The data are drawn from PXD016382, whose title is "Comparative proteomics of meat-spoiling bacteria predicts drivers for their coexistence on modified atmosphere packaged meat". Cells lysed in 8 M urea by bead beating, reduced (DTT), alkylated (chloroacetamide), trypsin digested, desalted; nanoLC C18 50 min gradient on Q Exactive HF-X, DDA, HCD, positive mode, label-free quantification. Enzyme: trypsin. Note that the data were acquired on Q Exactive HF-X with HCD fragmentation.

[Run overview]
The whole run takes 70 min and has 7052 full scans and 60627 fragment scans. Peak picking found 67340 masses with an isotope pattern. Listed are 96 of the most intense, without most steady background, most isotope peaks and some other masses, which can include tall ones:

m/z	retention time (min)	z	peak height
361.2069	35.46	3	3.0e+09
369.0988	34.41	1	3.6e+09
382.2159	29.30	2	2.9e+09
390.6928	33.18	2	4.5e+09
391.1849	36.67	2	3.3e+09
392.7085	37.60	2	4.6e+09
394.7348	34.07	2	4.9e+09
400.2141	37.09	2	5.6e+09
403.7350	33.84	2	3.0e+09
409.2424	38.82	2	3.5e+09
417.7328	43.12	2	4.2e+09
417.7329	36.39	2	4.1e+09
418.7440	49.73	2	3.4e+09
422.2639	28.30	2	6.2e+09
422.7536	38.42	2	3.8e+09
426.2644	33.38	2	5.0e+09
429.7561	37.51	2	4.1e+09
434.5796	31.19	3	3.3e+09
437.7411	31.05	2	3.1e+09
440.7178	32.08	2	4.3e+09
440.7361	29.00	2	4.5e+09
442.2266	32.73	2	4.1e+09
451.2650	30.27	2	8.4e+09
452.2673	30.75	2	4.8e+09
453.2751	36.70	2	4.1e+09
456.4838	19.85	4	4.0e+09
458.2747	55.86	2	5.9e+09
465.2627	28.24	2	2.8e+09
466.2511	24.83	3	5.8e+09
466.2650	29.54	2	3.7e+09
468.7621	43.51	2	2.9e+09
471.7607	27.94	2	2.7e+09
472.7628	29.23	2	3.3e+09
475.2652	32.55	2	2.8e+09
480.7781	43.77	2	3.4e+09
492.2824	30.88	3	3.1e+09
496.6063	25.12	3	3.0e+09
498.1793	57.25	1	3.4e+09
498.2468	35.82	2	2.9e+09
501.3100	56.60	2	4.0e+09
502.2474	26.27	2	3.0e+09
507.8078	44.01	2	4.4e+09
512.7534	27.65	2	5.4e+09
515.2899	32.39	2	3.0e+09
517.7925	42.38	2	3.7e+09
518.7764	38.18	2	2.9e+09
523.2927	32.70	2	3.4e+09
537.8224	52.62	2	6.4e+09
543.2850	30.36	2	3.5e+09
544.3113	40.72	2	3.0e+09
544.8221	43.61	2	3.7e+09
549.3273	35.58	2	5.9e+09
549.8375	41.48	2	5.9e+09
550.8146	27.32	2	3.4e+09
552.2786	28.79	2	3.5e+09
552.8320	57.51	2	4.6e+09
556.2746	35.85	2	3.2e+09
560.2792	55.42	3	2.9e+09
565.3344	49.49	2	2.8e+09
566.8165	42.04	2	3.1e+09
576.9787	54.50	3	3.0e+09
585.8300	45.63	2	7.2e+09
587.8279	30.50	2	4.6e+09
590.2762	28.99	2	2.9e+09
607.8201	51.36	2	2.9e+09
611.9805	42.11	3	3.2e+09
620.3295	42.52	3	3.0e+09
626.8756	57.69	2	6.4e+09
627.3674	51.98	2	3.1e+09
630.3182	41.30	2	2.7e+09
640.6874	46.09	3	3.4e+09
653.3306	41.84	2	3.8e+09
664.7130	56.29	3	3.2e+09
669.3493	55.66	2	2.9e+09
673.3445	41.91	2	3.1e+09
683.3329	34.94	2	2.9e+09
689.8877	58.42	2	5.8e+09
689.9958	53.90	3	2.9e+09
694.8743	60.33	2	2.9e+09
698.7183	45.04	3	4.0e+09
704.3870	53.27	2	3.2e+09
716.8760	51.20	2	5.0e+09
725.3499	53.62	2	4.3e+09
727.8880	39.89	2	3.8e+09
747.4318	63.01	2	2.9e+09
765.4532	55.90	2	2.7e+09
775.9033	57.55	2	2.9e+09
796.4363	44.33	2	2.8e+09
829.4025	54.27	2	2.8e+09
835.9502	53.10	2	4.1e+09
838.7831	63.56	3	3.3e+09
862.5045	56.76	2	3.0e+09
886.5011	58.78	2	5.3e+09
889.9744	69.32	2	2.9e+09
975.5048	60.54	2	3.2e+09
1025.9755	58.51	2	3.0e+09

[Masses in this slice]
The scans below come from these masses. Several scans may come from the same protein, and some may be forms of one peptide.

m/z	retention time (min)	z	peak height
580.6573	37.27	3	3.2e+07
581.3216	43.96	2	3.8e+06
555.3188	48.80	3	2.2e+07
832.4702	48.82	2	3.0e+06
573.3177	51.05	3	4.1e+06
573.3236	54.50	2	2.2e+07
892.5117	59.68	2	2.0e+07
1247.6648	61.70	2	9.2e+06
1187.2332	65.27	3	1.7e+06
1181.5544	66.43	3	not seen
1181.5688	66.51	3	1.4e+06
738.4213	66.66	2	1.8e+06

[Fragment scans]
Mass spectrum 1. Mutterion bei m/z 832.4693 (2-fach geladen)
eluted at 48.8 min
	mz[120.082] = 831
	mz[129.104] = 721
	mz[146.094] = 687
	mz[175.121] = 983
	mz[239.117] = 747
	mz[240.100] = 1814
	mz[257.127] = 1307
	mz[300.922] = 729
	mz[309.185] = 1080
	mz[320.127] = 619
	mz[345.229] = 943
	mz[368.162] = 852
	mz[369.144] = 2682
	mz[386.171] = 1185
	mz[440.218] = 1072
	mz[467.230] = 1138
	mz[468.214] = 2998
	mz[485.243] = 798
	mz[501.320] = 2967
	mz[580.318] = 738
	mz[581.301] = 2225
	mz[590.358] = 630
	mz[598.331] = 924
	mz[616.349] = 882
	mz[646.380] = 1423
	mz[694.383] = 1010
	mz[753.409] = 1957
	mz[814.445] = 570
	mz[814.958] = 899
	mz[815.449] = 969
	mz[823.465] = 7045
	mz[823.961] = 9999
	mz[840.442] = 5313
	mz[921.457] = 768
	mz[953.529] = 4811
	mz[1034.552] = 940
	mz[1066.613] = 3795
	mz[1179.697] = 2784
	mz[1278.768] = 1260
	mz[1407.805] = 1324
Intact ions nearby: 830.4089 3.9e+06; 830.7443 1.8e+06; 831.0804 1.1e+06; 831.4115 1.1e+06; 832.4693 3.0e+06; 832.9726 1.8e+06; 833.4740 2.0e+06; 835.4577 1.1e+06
Ranking:
  QQEVLLLSHDGVGLR | high
Protein: DNA topoisomerase 4 subunit A (parC, A0AB35FX52)
Ion assignments:
* 823.961 = precursor-NH3 2+
* 823.465 = precursor-H2O 2+
* 840.442 = y_8
* 953.529 = y_9
* 1066.613 = y_10
* 468.214 = b_4-NH3
* 501.320 = y_5
* 1179.697 = y_11
* 369.144 = b_3-NH3
* 581.301 = b_5-NH3
* 753.409 = y_7
* 240.100 = b_2-NH3
* 1407.805 = y_13
* 257.127 = b_2
* 1278.768 = y_12
* 386.171 = b_3
* 467.230 = b_4-H2O
* 694.383 = b_6-NH3
* 175.121 = y_1
* 345.229 = y_3
* 598.331 = b_5
* 616.349 = y_6
* 368.162 = b_3-H2O
* 485.243 = b_4
* 239.117 = b_2-H2O
* 580.318 = b_5-H2O
* 590.358 = y_11 2+

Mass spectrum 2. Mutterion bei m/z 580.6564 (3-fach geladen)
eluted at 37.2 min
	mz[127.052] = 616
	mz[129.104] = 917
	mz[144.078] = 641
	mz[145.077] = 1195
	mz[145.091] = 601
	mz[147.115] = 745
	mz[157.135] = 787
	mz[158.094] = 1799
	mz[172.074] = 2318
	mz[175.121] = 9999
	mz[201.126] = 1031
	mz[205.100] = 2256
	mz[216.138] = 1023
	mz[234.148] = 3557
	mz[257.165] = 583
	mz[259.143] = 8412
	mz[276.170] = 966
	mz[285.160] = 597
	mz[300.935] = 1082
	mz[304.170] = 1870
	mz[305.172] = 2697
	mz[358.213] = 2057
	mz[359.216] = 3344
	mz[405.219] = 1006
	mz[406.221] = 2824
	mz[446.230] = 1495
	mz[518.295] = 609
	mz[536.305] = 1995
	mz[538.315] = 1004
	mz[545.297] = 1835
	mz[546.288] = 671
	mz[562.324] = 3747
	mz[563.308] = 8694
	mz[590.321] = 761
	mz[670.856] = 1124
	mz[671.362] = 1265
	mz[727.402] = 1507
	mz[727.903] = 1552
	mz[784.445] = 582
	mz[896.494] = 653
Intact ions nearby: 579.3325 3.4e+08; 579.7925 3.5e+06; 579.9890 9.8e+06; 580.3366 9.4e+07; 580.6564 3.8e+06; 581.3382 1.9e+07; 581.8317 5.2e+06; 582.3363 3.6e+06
Ranking:
  GNIIYRPVHELPDSK selected as M+2 | high
Protein: DNA topoisomerase 4 subunit A (parC, A0AB35FX52)
Ion assignments:
* 234.148 = y_2
* 172.074 = b_2
* 727.903 = y_12 2+ 13C
* 727.402 = y_12 2+
* 446.230 = y_4
* 671.362 = y_11 2+ 13C
* 670.856 = y_11 2+
* 216.138 = y_2-H2O
* 129.104 = y_1-H2O
* 590.321 = b_10 2+
* 147.115 = y_1
* 144.078 = a_2
* 285.160 = b_3
* 257.165 = a_3

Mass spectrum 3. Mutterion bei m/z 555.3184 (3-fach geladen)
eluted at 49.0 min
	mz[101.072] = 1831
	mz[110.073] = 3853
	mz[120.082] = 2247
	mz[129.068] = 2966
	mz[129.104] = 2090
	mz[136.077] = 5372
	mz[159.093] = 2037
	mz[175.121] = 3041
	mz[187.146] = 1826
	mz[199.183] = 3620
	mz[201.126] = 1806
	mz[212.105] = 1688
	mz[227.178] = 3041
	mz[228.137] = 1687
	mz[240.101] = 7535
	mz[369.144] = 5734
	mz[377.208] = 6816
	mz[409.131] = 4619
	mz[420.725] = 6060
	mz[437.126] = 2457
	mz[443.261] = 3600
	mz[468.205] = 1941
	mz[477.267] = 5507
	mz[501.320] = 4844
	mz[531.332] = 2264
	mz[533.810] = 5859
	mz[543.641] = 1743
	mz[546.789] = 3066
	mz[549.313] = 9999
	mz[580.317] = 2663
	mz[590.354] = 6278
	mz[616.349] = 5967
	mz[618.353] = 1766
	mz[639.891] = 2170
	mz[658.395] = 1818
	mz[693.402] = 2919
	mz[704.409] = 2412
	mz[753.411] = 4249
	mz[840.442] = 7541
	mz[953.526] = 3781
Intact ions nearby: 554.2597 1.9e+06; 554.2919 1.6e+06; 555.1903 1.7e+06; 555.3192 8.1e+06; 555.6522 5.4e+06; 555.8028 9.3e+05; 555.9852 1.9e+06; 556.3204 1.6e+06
The same neutral mass as scan 1, in a different charge state and at about the same time. Shared peaks include that scan's y_1, y_5, y_6, y_7, y_8, y_9 and y_11 2+.
Ranking:
  QQEVLLLSHDGVGLR | high
Protein: DNA topoisomerase 4 subunit A (parC, A0AB35FX52)
Ion assignments:
* 549.313 = precursor-H2O 3+
* 840.442 = y_8
* 240.101 = b_2-NH3
* 377.208 = y_7 2+
* 590.354 = y_11 2+
* 420.725 = y_8 2+
* 616.349 = y_6
* 533.810 = y_10 2+
* 369.144 = b_3-NH3
* 477.267 = y_9 2+
* 501.320 = y_5
* 753.411 = y_7
* 110.073 = imm. H
* 953.526 = y_9
* 199.183 = int(LL-CO)
* 175.121 = y_1
* 227.178 = int(LL)
* 693.402 = b_6-H2O
* 580.317 = b_5-H2O
* 704.409 = y_13 2+
* 639.891 = y_12 2+
* 101.072 = a_1
* 201.126 = int(LS)

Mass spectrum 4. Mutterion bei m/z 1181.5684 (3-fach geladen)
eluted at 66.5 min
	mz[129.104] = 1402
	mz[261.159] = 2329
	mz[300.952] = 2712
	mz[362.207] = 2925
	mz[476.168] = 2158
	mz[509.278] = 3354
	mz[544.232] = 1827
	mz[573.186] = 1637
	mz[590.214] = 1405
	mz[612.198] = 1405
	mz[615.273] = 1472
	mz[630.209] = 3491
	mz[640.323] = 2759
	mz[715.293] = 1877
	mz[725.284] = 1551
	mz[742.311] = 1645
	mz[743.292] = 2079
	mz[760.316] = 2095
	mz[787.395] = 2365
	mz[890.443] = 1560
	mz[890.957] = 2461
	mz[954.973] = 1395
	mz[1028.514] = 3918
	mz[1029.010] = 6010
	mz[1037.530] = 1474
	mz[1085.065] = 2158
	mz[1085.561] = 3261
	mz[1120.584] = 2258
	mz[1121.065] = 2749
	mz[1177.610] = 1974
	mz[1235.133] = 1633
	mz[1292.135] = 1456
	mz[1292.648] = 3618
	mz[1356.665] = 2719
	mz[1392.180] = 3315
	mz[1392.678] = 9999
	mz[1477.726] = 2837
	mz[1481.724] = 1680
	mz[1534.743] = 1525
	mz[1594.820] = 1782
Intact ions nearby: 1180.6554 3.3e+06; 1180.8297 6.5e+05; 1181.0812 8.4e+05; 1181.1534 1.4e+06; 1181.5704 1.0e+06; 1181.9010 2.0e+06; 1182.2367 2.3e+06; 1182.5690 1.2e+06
Ranking:
  ASDSDNGLAEDDLAIFEGQLNTTQHLFMFTNK | high
Protein: DNA topoisomerase 4 subunit A (parC, A0AB35FX52)
Ion assignments:
* 1392.678 = y_24 2+ 13C
* 1029.010 = y_17 2+ 13C
* 1028.514 = y_17 2+
* 1292.648 = y_22 2+ 13C
* 630.209 = b_7-NH3
* 509.278 = y_4
* 1392.180 = y_24 2+
* 1085.561 = y_18 2+ 13C
* 362.207 = y_3
* 640.323 = y_5
* 1356.665 = y_23 2+
* 787.395 = y_6
* 261.159 = y_2
* 1120.584 = y_19 2+
* 476.168 = b_5
* 1085.065 = y_18 2+
* 760.316 = b_8
* 743.292 = b_8-NH3
* 1594.820 = y_13
* 1481.724 = y_12
* 742.311 = b_8-H2O
* 573.186 = b_6-NH3
* 890.443 = y_15 2+
* 1037.530 = y_8
* 1292.135 = y_22 2+
* 590.214 = b_6
* 129.104 = y_1-H2O
* 954.973 = y_16 2+

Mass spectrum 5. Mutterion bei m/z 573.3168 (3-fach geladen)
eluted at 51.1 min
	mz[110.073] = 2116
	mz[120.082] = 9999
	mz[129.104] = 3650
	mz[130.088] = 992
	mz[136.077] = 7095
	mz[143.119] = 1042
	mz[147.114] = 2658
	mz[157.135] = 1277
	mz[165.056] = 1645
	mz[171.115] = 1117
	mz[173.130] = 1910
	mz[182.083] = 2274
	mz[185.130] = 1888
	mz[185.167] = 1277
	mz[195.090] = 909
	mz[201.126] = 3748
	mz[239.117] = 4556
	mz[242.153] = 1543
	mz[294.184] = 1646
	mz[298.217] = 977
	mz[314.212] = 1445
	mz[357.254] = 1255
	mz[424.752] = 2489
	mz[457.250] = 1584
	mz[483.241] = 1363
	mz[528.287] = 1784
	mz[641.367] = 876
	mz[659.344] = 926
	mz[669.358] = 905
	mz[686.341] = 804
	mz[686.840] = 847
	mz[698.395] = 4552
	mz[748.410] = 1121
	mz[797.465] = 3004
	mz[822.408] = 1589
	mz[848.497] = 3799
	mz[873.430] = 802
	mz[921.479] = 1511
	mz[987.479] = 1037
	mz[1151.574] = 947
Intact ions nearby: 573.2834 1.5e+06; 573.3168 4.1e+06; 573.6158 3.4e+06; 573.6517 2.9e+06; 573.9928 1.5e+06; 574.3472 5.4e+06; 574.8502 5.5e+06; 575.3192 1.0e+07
Ranking:
  LKTDNSYVVGIAYFK | high
Protein: DNA topoisomerase 4 subunit A (parC, A0AB35FX52)
Ion assignments:
* 120.082 = imm. F
* 136.077 = imm. Y
* 698.395 = y_6
* 129.104 = y_1-H2O
* 797.465 = y_7
* 147.114 = y_1
* 185.130 = int(IA)
* 528.287 = y_4
* 294.184 = y_2
* 822.408 = b_7
* 457.250 = y_3
* 242.153 = int(GIA)
* 921.479 = b_8
* 157.135 = int(IA-CO)
* 171.115 = int(GI)
* 143.119 = int(GI-CO)
* 130.088 = y_1-NH3
* 659.344 = b_6
* 641.367 = y_5

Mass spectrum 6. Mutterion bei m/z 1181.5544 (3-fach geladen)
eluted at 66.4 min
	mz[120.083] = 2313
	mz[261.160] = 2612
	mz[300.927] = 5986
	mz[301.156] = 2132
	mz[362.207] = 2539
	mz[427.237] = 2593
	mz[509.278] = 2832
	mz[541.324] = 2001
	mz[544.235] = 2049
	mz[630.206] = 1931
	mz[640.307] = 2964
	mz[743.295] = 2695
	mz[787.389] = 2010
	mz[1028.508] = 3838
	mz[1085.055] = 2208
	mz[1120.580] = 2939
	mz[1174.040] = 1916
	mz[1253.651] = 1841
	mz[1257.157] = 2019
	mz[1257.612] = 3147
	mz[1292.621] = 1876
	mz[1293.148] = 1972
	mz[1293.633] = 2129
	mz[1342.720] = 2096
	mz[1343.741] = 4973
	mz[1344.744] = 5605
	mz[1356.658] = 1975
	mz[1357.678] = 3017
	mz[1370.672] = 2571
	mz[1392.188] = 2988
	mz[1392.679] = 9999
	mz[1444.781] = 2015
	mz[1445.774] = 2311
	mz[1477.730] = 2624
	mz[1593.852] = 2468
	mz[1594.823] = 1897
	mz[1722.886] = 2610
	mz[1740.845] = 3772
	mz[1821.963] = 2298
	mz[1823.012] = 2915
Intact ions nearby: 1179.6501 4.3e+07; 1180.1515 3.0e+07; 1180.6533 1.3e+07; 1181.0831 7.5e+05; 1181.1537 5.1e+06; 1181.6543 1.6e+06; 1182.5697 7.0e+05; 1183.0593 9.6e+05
The same precursor as scan 4 and at about the same time. Recurring here: scan 4's y_4, y_6, y_13, y_17 2+, y_18 2+, y_19 2+, y_23 2+ and y_24 2+.
Ranking:
  ASDSDNGLAEDDLAIFEGQLNTTQHLFMFTNK | fairly high
Protein: DNA topoisomerase 4 subunit A (parC, A0AB35FX52)
Ion assignments:
* 1028.508 = y_17 2+
* 1392.188 = y_24 2+
* 1120.580 = y_19 2+
* 509.278 = y_4
* 743.295 = b_8-NH3
* 261.160 = y_2
* 1722.886 = y_14
* 362.207 = y_3
* 120.083 = imm. F
* 1085.055 = y_18 2+
* 787.389 = y_6
* 1356.658 = y_23 2+
* 630.206 = b_7-NH3
* 1594.823 = y_13

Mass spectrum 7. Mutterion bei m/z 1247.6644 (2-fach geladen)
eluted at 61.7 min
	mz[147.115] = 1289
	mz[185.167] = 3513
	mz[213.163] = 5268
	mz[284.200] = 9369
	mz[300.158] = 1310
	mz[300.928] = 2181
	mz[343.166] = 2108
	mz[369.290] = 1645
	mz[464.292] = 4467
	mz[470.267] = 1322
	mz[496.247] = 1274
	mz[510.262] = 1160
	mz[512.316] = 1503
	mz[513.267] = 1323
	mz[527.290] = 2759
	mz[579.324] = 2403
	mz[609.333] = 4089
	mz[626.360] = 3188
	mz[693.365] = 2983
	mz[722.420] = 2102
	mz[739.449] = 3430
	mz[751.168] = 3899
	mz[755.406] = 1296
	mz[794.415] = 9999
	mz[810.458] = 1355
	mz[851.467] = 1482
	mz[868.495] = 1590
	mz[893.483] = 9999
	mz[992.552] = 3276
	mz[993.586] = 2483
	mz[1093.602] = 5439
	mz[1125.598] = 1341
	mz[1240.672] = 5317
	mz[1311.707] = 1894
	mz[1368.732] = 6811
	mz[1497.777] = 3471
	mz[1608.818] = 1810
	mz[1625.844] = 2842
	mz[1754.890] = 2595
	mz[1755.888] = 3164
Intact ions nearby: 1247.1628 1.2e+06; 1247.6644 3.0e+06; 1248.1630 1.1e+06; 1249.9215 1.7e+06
Ranking:
  VIAIDNLEQEGAFTVVTNDGFIK selected as M+1 | high
Protein: DNA topoisomerase 4 subunit A (parC, A0AB35FX52)
Ion assignments:
* 794.415 = y_7
* 893.483 = y_8
* 284.200 = b_3
* 1368.732 = y_13
* 1093.602 = y_10
* 1240.672 = y_11
* 213.163 = b_2
* 464.292 = y_4
* 609.333 = b_6-NH3
* 185.167 = a_2
* 1497.777 = y_14
* 739.449 = b_7
* 992.552 = y_9
* 626.360 = b_6
* 1755.888 = y_16 13C
* 693.365 = y_6
* 1625.844 = y_15
* 1754.890 = y_16
* 579.324 = y_5
* 343.166 = int(IDN)
* 722.420 = b_7-NH3
* 1311.707 = y_12
* 1608.818 = y_15-NH3
* 868.495 = b_8
* 512.316 = b_5
* 851.467 = b_8-NH3
* 1125.598 = b_10
* 300.158 = int(AID)
* 147.115 = y_1

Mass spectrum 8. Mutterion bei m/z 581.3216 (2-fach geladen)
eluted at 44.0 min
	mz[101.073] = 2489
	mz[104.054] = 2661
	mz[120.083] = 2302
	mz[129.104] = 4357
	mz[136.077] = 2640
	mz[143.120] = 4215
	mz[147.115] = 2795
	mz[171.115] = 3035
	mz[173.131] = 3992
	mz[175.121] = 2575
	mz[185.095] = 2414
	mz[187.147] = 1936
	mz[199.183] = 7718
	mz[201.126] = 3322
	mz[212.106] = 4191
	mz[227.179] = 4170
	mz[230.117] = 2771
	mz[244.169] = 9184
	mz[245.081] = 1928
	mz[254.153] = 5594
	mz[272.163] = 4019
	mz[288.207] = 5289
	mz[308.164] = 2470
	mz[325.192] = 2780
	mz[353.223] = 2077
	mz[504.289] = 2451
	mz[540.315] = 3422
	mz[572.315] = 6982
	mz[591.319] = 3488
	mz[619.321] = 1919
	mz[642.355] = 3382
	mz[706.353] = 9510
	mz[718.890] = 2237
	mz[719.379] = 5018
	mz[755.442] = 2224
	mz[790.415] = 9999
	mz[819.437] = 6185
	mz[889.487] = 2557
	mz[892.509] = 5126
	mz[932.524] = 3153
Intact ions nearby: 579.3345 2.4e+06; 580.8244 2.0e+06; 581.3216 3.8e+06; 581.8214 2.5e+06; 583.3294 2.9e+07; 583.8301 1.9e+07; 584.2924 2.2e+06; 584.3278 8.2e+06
Ranking:
  QTILSDM[Oxidation]LPK | high
Protein: DNA topoisomerase 4 subunit A (parC, A0AB35FX52)
Ion assignments:
* 706.353 = y_6
* 244.169 = y_2
* 572.315 = precursor-H2O 2+
* 819.437 = y_7
* 129.104 = y_1-H2O
* 212.106 = b_2-H2O
* 642.355 = y_6-CH4SO
* 932.524 = y_8
* 147.115 = y_1
* 325.192 = b_3-H2O
* 230.117 = b_2
* 104.054 = imm. M
* 101.073 = a_1
* 504.289 = y_4
* 755.442 = y_7-CH4SO
* 619.321 = y_5

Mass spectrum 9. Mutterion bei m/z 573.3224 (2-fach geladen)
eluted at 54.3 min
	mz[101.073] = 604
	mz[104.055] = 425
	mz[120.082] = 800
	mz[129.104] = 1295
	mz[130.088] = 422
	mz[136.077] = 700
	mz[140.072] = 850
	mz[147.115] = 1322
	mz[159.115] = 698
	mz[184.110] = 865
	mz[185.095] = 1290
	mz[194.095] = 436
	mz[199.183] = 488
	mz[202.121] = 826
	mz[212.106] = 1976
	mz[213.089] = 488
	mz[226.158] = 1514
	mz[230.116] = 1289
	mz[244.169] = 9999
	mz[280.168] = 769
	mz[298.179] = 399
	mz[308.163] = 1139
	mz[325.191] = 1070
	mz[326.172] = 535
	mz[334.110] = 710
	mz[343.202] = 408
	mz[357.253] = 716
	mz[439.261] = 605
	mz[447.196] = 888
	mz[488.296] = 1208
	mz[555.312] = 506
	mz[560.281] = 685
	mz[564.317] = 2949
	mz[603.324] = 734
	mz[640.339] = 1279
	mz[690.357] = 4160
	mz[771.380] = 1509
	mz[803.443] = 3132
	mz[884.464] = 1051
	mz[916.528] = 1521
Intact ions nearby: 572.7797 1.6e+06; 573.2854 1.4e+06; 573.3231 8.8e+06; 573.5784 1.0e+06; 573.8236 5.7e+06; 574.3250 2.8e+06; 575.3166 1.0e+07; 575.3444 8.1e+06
Compared with scan 8, this peptide measures about 16.00 Da lighter. Recurring here: that scan's b_2, y_1 and y_2. Shifted by that mass: that scan's y_4 to 488.296, y_5 to 603.324, y_6 to 690.357, y_7 to 803.443, y_8 to 916.528.
Ranking:
  QTILSDMLPK | high
Protein: DNA topoisomerase 4 subunit A (parC, A0AB35FX52)
Ion assignments:
* 244.169 = y_2
* 690.357 = y_6
* 803.443 = y_7
* 564.317 = precursor-H2O 2+
* 212.106 = b_2-H2O
* 916.528 = y_8
* 226.158 = y_2-H2O
* 771.380 = b_7-H2O
* 147.115 = y_1
* 129.104 = y_1-H2O
* 230.116 = b_2
* 640.339 = b_6-H2O
* 488.296 = y_4
* 325.191 = b_3-H2O
* 884.464 = b_8-H2O
* 447.196 = int(LSDM)
* 202.121 = a_2
* 603.324 = y_5
* 357.253 = y_3
* 334.110 = int(SDM)
* 439.261 = b_4-NH3
* 101.073 = a_1
* 326.172 = b_3-NH3
* 213.089 = b_2-NH3
* 104.055 = imm. M
* 130.088 = y_1-NH3
* 343.202 = b_3

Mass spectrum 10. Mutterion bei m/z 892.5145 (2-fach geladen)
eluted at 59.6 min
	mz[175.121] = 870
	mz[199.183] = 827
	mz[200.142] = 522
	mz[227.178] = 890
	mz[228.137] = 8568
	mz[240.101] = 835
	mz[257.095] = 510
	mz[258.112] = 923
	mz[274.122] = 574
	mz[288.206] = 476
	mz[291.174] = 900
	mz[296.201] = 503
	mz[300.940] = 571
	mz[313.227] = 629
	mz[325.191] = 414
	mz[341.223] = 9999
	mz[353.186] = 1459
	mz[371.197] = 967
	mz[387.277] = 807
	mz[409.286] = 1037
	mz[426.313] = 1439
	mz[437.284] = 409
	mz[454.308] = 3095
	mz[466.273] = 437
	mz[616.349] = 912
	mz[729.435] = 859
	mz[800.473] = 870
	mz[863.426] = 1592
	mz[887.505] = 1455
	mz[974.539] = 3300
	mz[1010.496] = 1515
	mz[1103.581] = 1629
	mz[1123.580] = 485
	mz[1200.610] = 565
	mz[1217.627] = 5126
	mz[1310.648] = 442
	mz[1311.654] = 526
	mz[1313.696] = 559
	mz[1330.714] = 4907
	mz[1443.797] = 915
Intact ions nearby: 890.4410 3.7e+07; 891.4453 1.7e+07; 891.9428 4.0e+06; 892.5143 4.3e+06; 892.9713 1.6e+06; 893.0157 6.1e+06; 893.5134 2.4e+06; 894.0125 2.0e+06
Ranking:
  LNLIINESSALNDVIR | high
Protein: DNA topoisomerase 4 subunit A (parC, A0AB35FX52)
Ion assignments:
* 341.223 = b_3
* 228.137 = b_2
* 1217.627 = y_11
* 1330.714 = y_12
* 974.539 = y_9
* 454.308 = b_4
* 1103.581 = y_10
* 887.505 = y_8
* 426.313 = a_4
* 1443.797 = y_13
* 616.349 = y_5
* 227.178 = int(LI)
* 175.121 = y_1
* 800.473 = y_7
* 729.435 = y_6
* 199.183 = int(LI-CO)
* 387.277 = y_3
* 313.227 = a_3
* 1200.610 = y_11-NH3
* 1313.696 = y_12-NH3
* 200.142 = a_2
* 288.206 = y_2
* 437.284 = b_4-NH3

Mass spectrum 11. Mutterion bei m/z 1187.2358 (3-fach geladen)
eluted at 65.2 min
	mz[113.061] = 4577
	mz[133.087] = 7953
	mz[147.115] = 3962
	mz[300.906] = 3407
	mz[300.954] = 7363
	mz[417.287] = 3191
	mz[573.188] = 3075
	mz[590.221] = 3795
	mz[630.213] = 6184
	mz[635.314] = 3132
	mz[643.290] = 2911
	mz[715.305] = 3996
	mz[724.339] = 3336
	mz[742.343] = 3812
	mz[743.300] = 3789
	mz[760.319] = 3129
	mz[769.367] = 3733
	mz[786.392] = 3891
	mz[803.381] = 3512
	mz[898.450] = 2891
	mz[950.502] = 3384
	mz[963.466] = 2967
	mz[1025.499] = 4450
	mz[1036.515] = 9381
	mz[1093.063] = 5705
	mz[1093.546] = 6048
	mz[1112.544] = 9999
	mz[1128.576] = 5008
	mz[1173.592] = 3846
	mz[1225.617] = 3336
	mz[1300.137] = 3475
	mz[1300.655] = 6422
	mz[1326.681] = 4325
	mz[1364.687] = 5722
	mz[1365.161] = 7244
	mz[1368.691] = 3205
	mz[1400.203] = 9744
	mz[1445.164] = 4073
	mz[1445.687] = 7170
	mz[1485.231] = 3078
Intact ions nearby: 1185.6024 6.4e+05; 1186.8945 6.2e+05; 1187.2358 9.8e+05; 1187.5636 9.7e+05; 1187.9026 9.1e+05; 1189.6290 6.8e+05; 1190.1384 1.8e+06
Ranking:
  ASDSDNGLAEDDLAIFEGQLNTTQHLFM[Oxidation]FTNK selected as M+1 | fairly high
Protein: DNA topoisomerase 4 subunit A (parC, A0AB35FX52)
Ion assignments:
* 1400.203 = y_24 2+
* 1036.515 = y_17 2+
* 630.213 = b_7-NH3
* 1364.687 = y_23 2+
* 1093.063 = y_18 2+
* 1128.576 = y_19 2+
* 147.115 = y_1
* 590.221 = b_6
* 743.300 = b_8-NH3
* 803.381 = y_6
* 1300.137 = y_22 2+
* 760.319 = b_8
* 1485.231 = y_26 2+
* 573.188 = b_6-NH3
* 898.450 = y_15 2+

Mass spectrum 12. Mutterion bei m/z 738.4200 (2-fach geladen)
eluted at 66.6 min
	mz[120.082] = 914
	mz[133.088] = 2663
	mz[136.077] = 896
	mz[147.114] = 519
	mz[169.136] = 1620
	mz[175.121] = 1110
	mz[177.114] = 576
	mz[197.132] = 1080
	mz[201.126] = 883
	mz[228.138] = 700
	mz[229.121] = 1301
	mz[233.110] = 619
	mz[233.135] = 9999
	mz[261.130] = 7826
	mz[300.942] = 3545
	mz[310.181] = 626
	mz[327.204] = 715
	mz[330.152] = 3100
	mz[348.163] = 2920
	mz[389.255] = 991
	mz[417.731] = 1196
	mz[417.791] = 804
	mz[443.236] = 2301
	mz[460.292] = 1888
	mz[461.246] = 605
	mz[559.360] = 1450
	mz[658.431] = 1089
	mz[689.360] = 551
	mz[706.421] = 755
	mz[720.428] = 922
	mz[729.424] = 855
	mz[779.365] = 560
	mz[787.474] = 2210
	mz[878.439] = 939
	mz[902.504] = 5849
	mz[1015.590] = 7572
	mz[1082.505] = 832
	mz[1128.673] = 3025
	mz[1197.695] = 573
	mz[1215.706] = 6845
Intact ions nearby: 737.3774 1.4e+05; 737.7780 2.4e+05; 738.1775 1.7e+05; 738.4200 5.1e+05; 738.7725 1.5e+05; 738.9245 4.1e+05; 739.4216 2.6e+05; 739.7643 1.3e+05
Ranking:
  M[Oxidation]LSILDEVVATIR | high
Protein: DNA topoisomerase 4 subunit A (parC, A0AB35FX52)
Ion assignments:
* 233.135 = a_2
* 261.130 = b_2
* 1015.590 = y_9
* 1215.706 = y_11
* 902.504 = y_8
* 330.152 = b_3-H2O
* 1128.673 = y_10
* 348.163 = b_3
* 443.236 = b_4-H2O
* 787.474 = y_7
* 460.292 = y_4
* 559.360 = y_5
* 229.121 = int(LD)
* 175.121 = y_1
* 658.431 = y_6
* 197.132 = b_2-CH4SO
* 389.255 = y_3
* 201.126 = int(LS)
* 706.421 = precursor-CH4SO 2+
* 461.246 = b_4
* 1197.695 = y_11-H2O
* 689.360 = b_6

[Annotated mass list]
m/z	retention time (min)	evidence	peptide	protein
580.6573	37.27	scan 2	GNIIYRPVHELPDSK selected as M+2	parC
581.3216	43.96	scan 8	QTILSDM[Oxidation]LPK	parC
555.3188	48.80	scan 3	QQEVLLLSHDGVGLR	parC
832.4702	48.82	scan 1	QQEVLLLSHDGVGLR	parC
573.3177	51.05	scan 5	LKTDNSYVVGIAYFK	parC
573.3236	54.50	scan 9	QTILSDMLPK	parC
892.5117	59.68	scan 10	LNLIINESSALNDVIR	parC
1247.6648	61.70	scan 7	VIAIDNLEQEGAFTVVTNDGFIK selected as M+1	parC
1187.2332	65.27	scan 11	ASDSDNGLAEDDLAIFEGQLNTTQHLFM[Oxidation]FTNK selected as M+1	parC
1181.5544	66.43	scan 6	ASDSDNGLAEDDLAIFEGQLNTTQHLFMFTNK	parC
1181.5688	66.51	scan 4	ASDSDNGLAEDDLAIFEGQLNTTQHLFMFTNK	parC
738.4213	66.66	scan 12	M[Oxidation]LSILDEVVATIR	parC

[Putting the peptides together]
- Scans 1, 2, 3, 4, 5, 6, 7, 8, 9, 10, 11 and 12: 8 peptides of DNA topoisomerase 4 subunit A (parC, A0AB35FX52). These scans cover residues 382-394, 450-465, 523-569, 593-625, 637-651 and 655-669 of its 812 residues.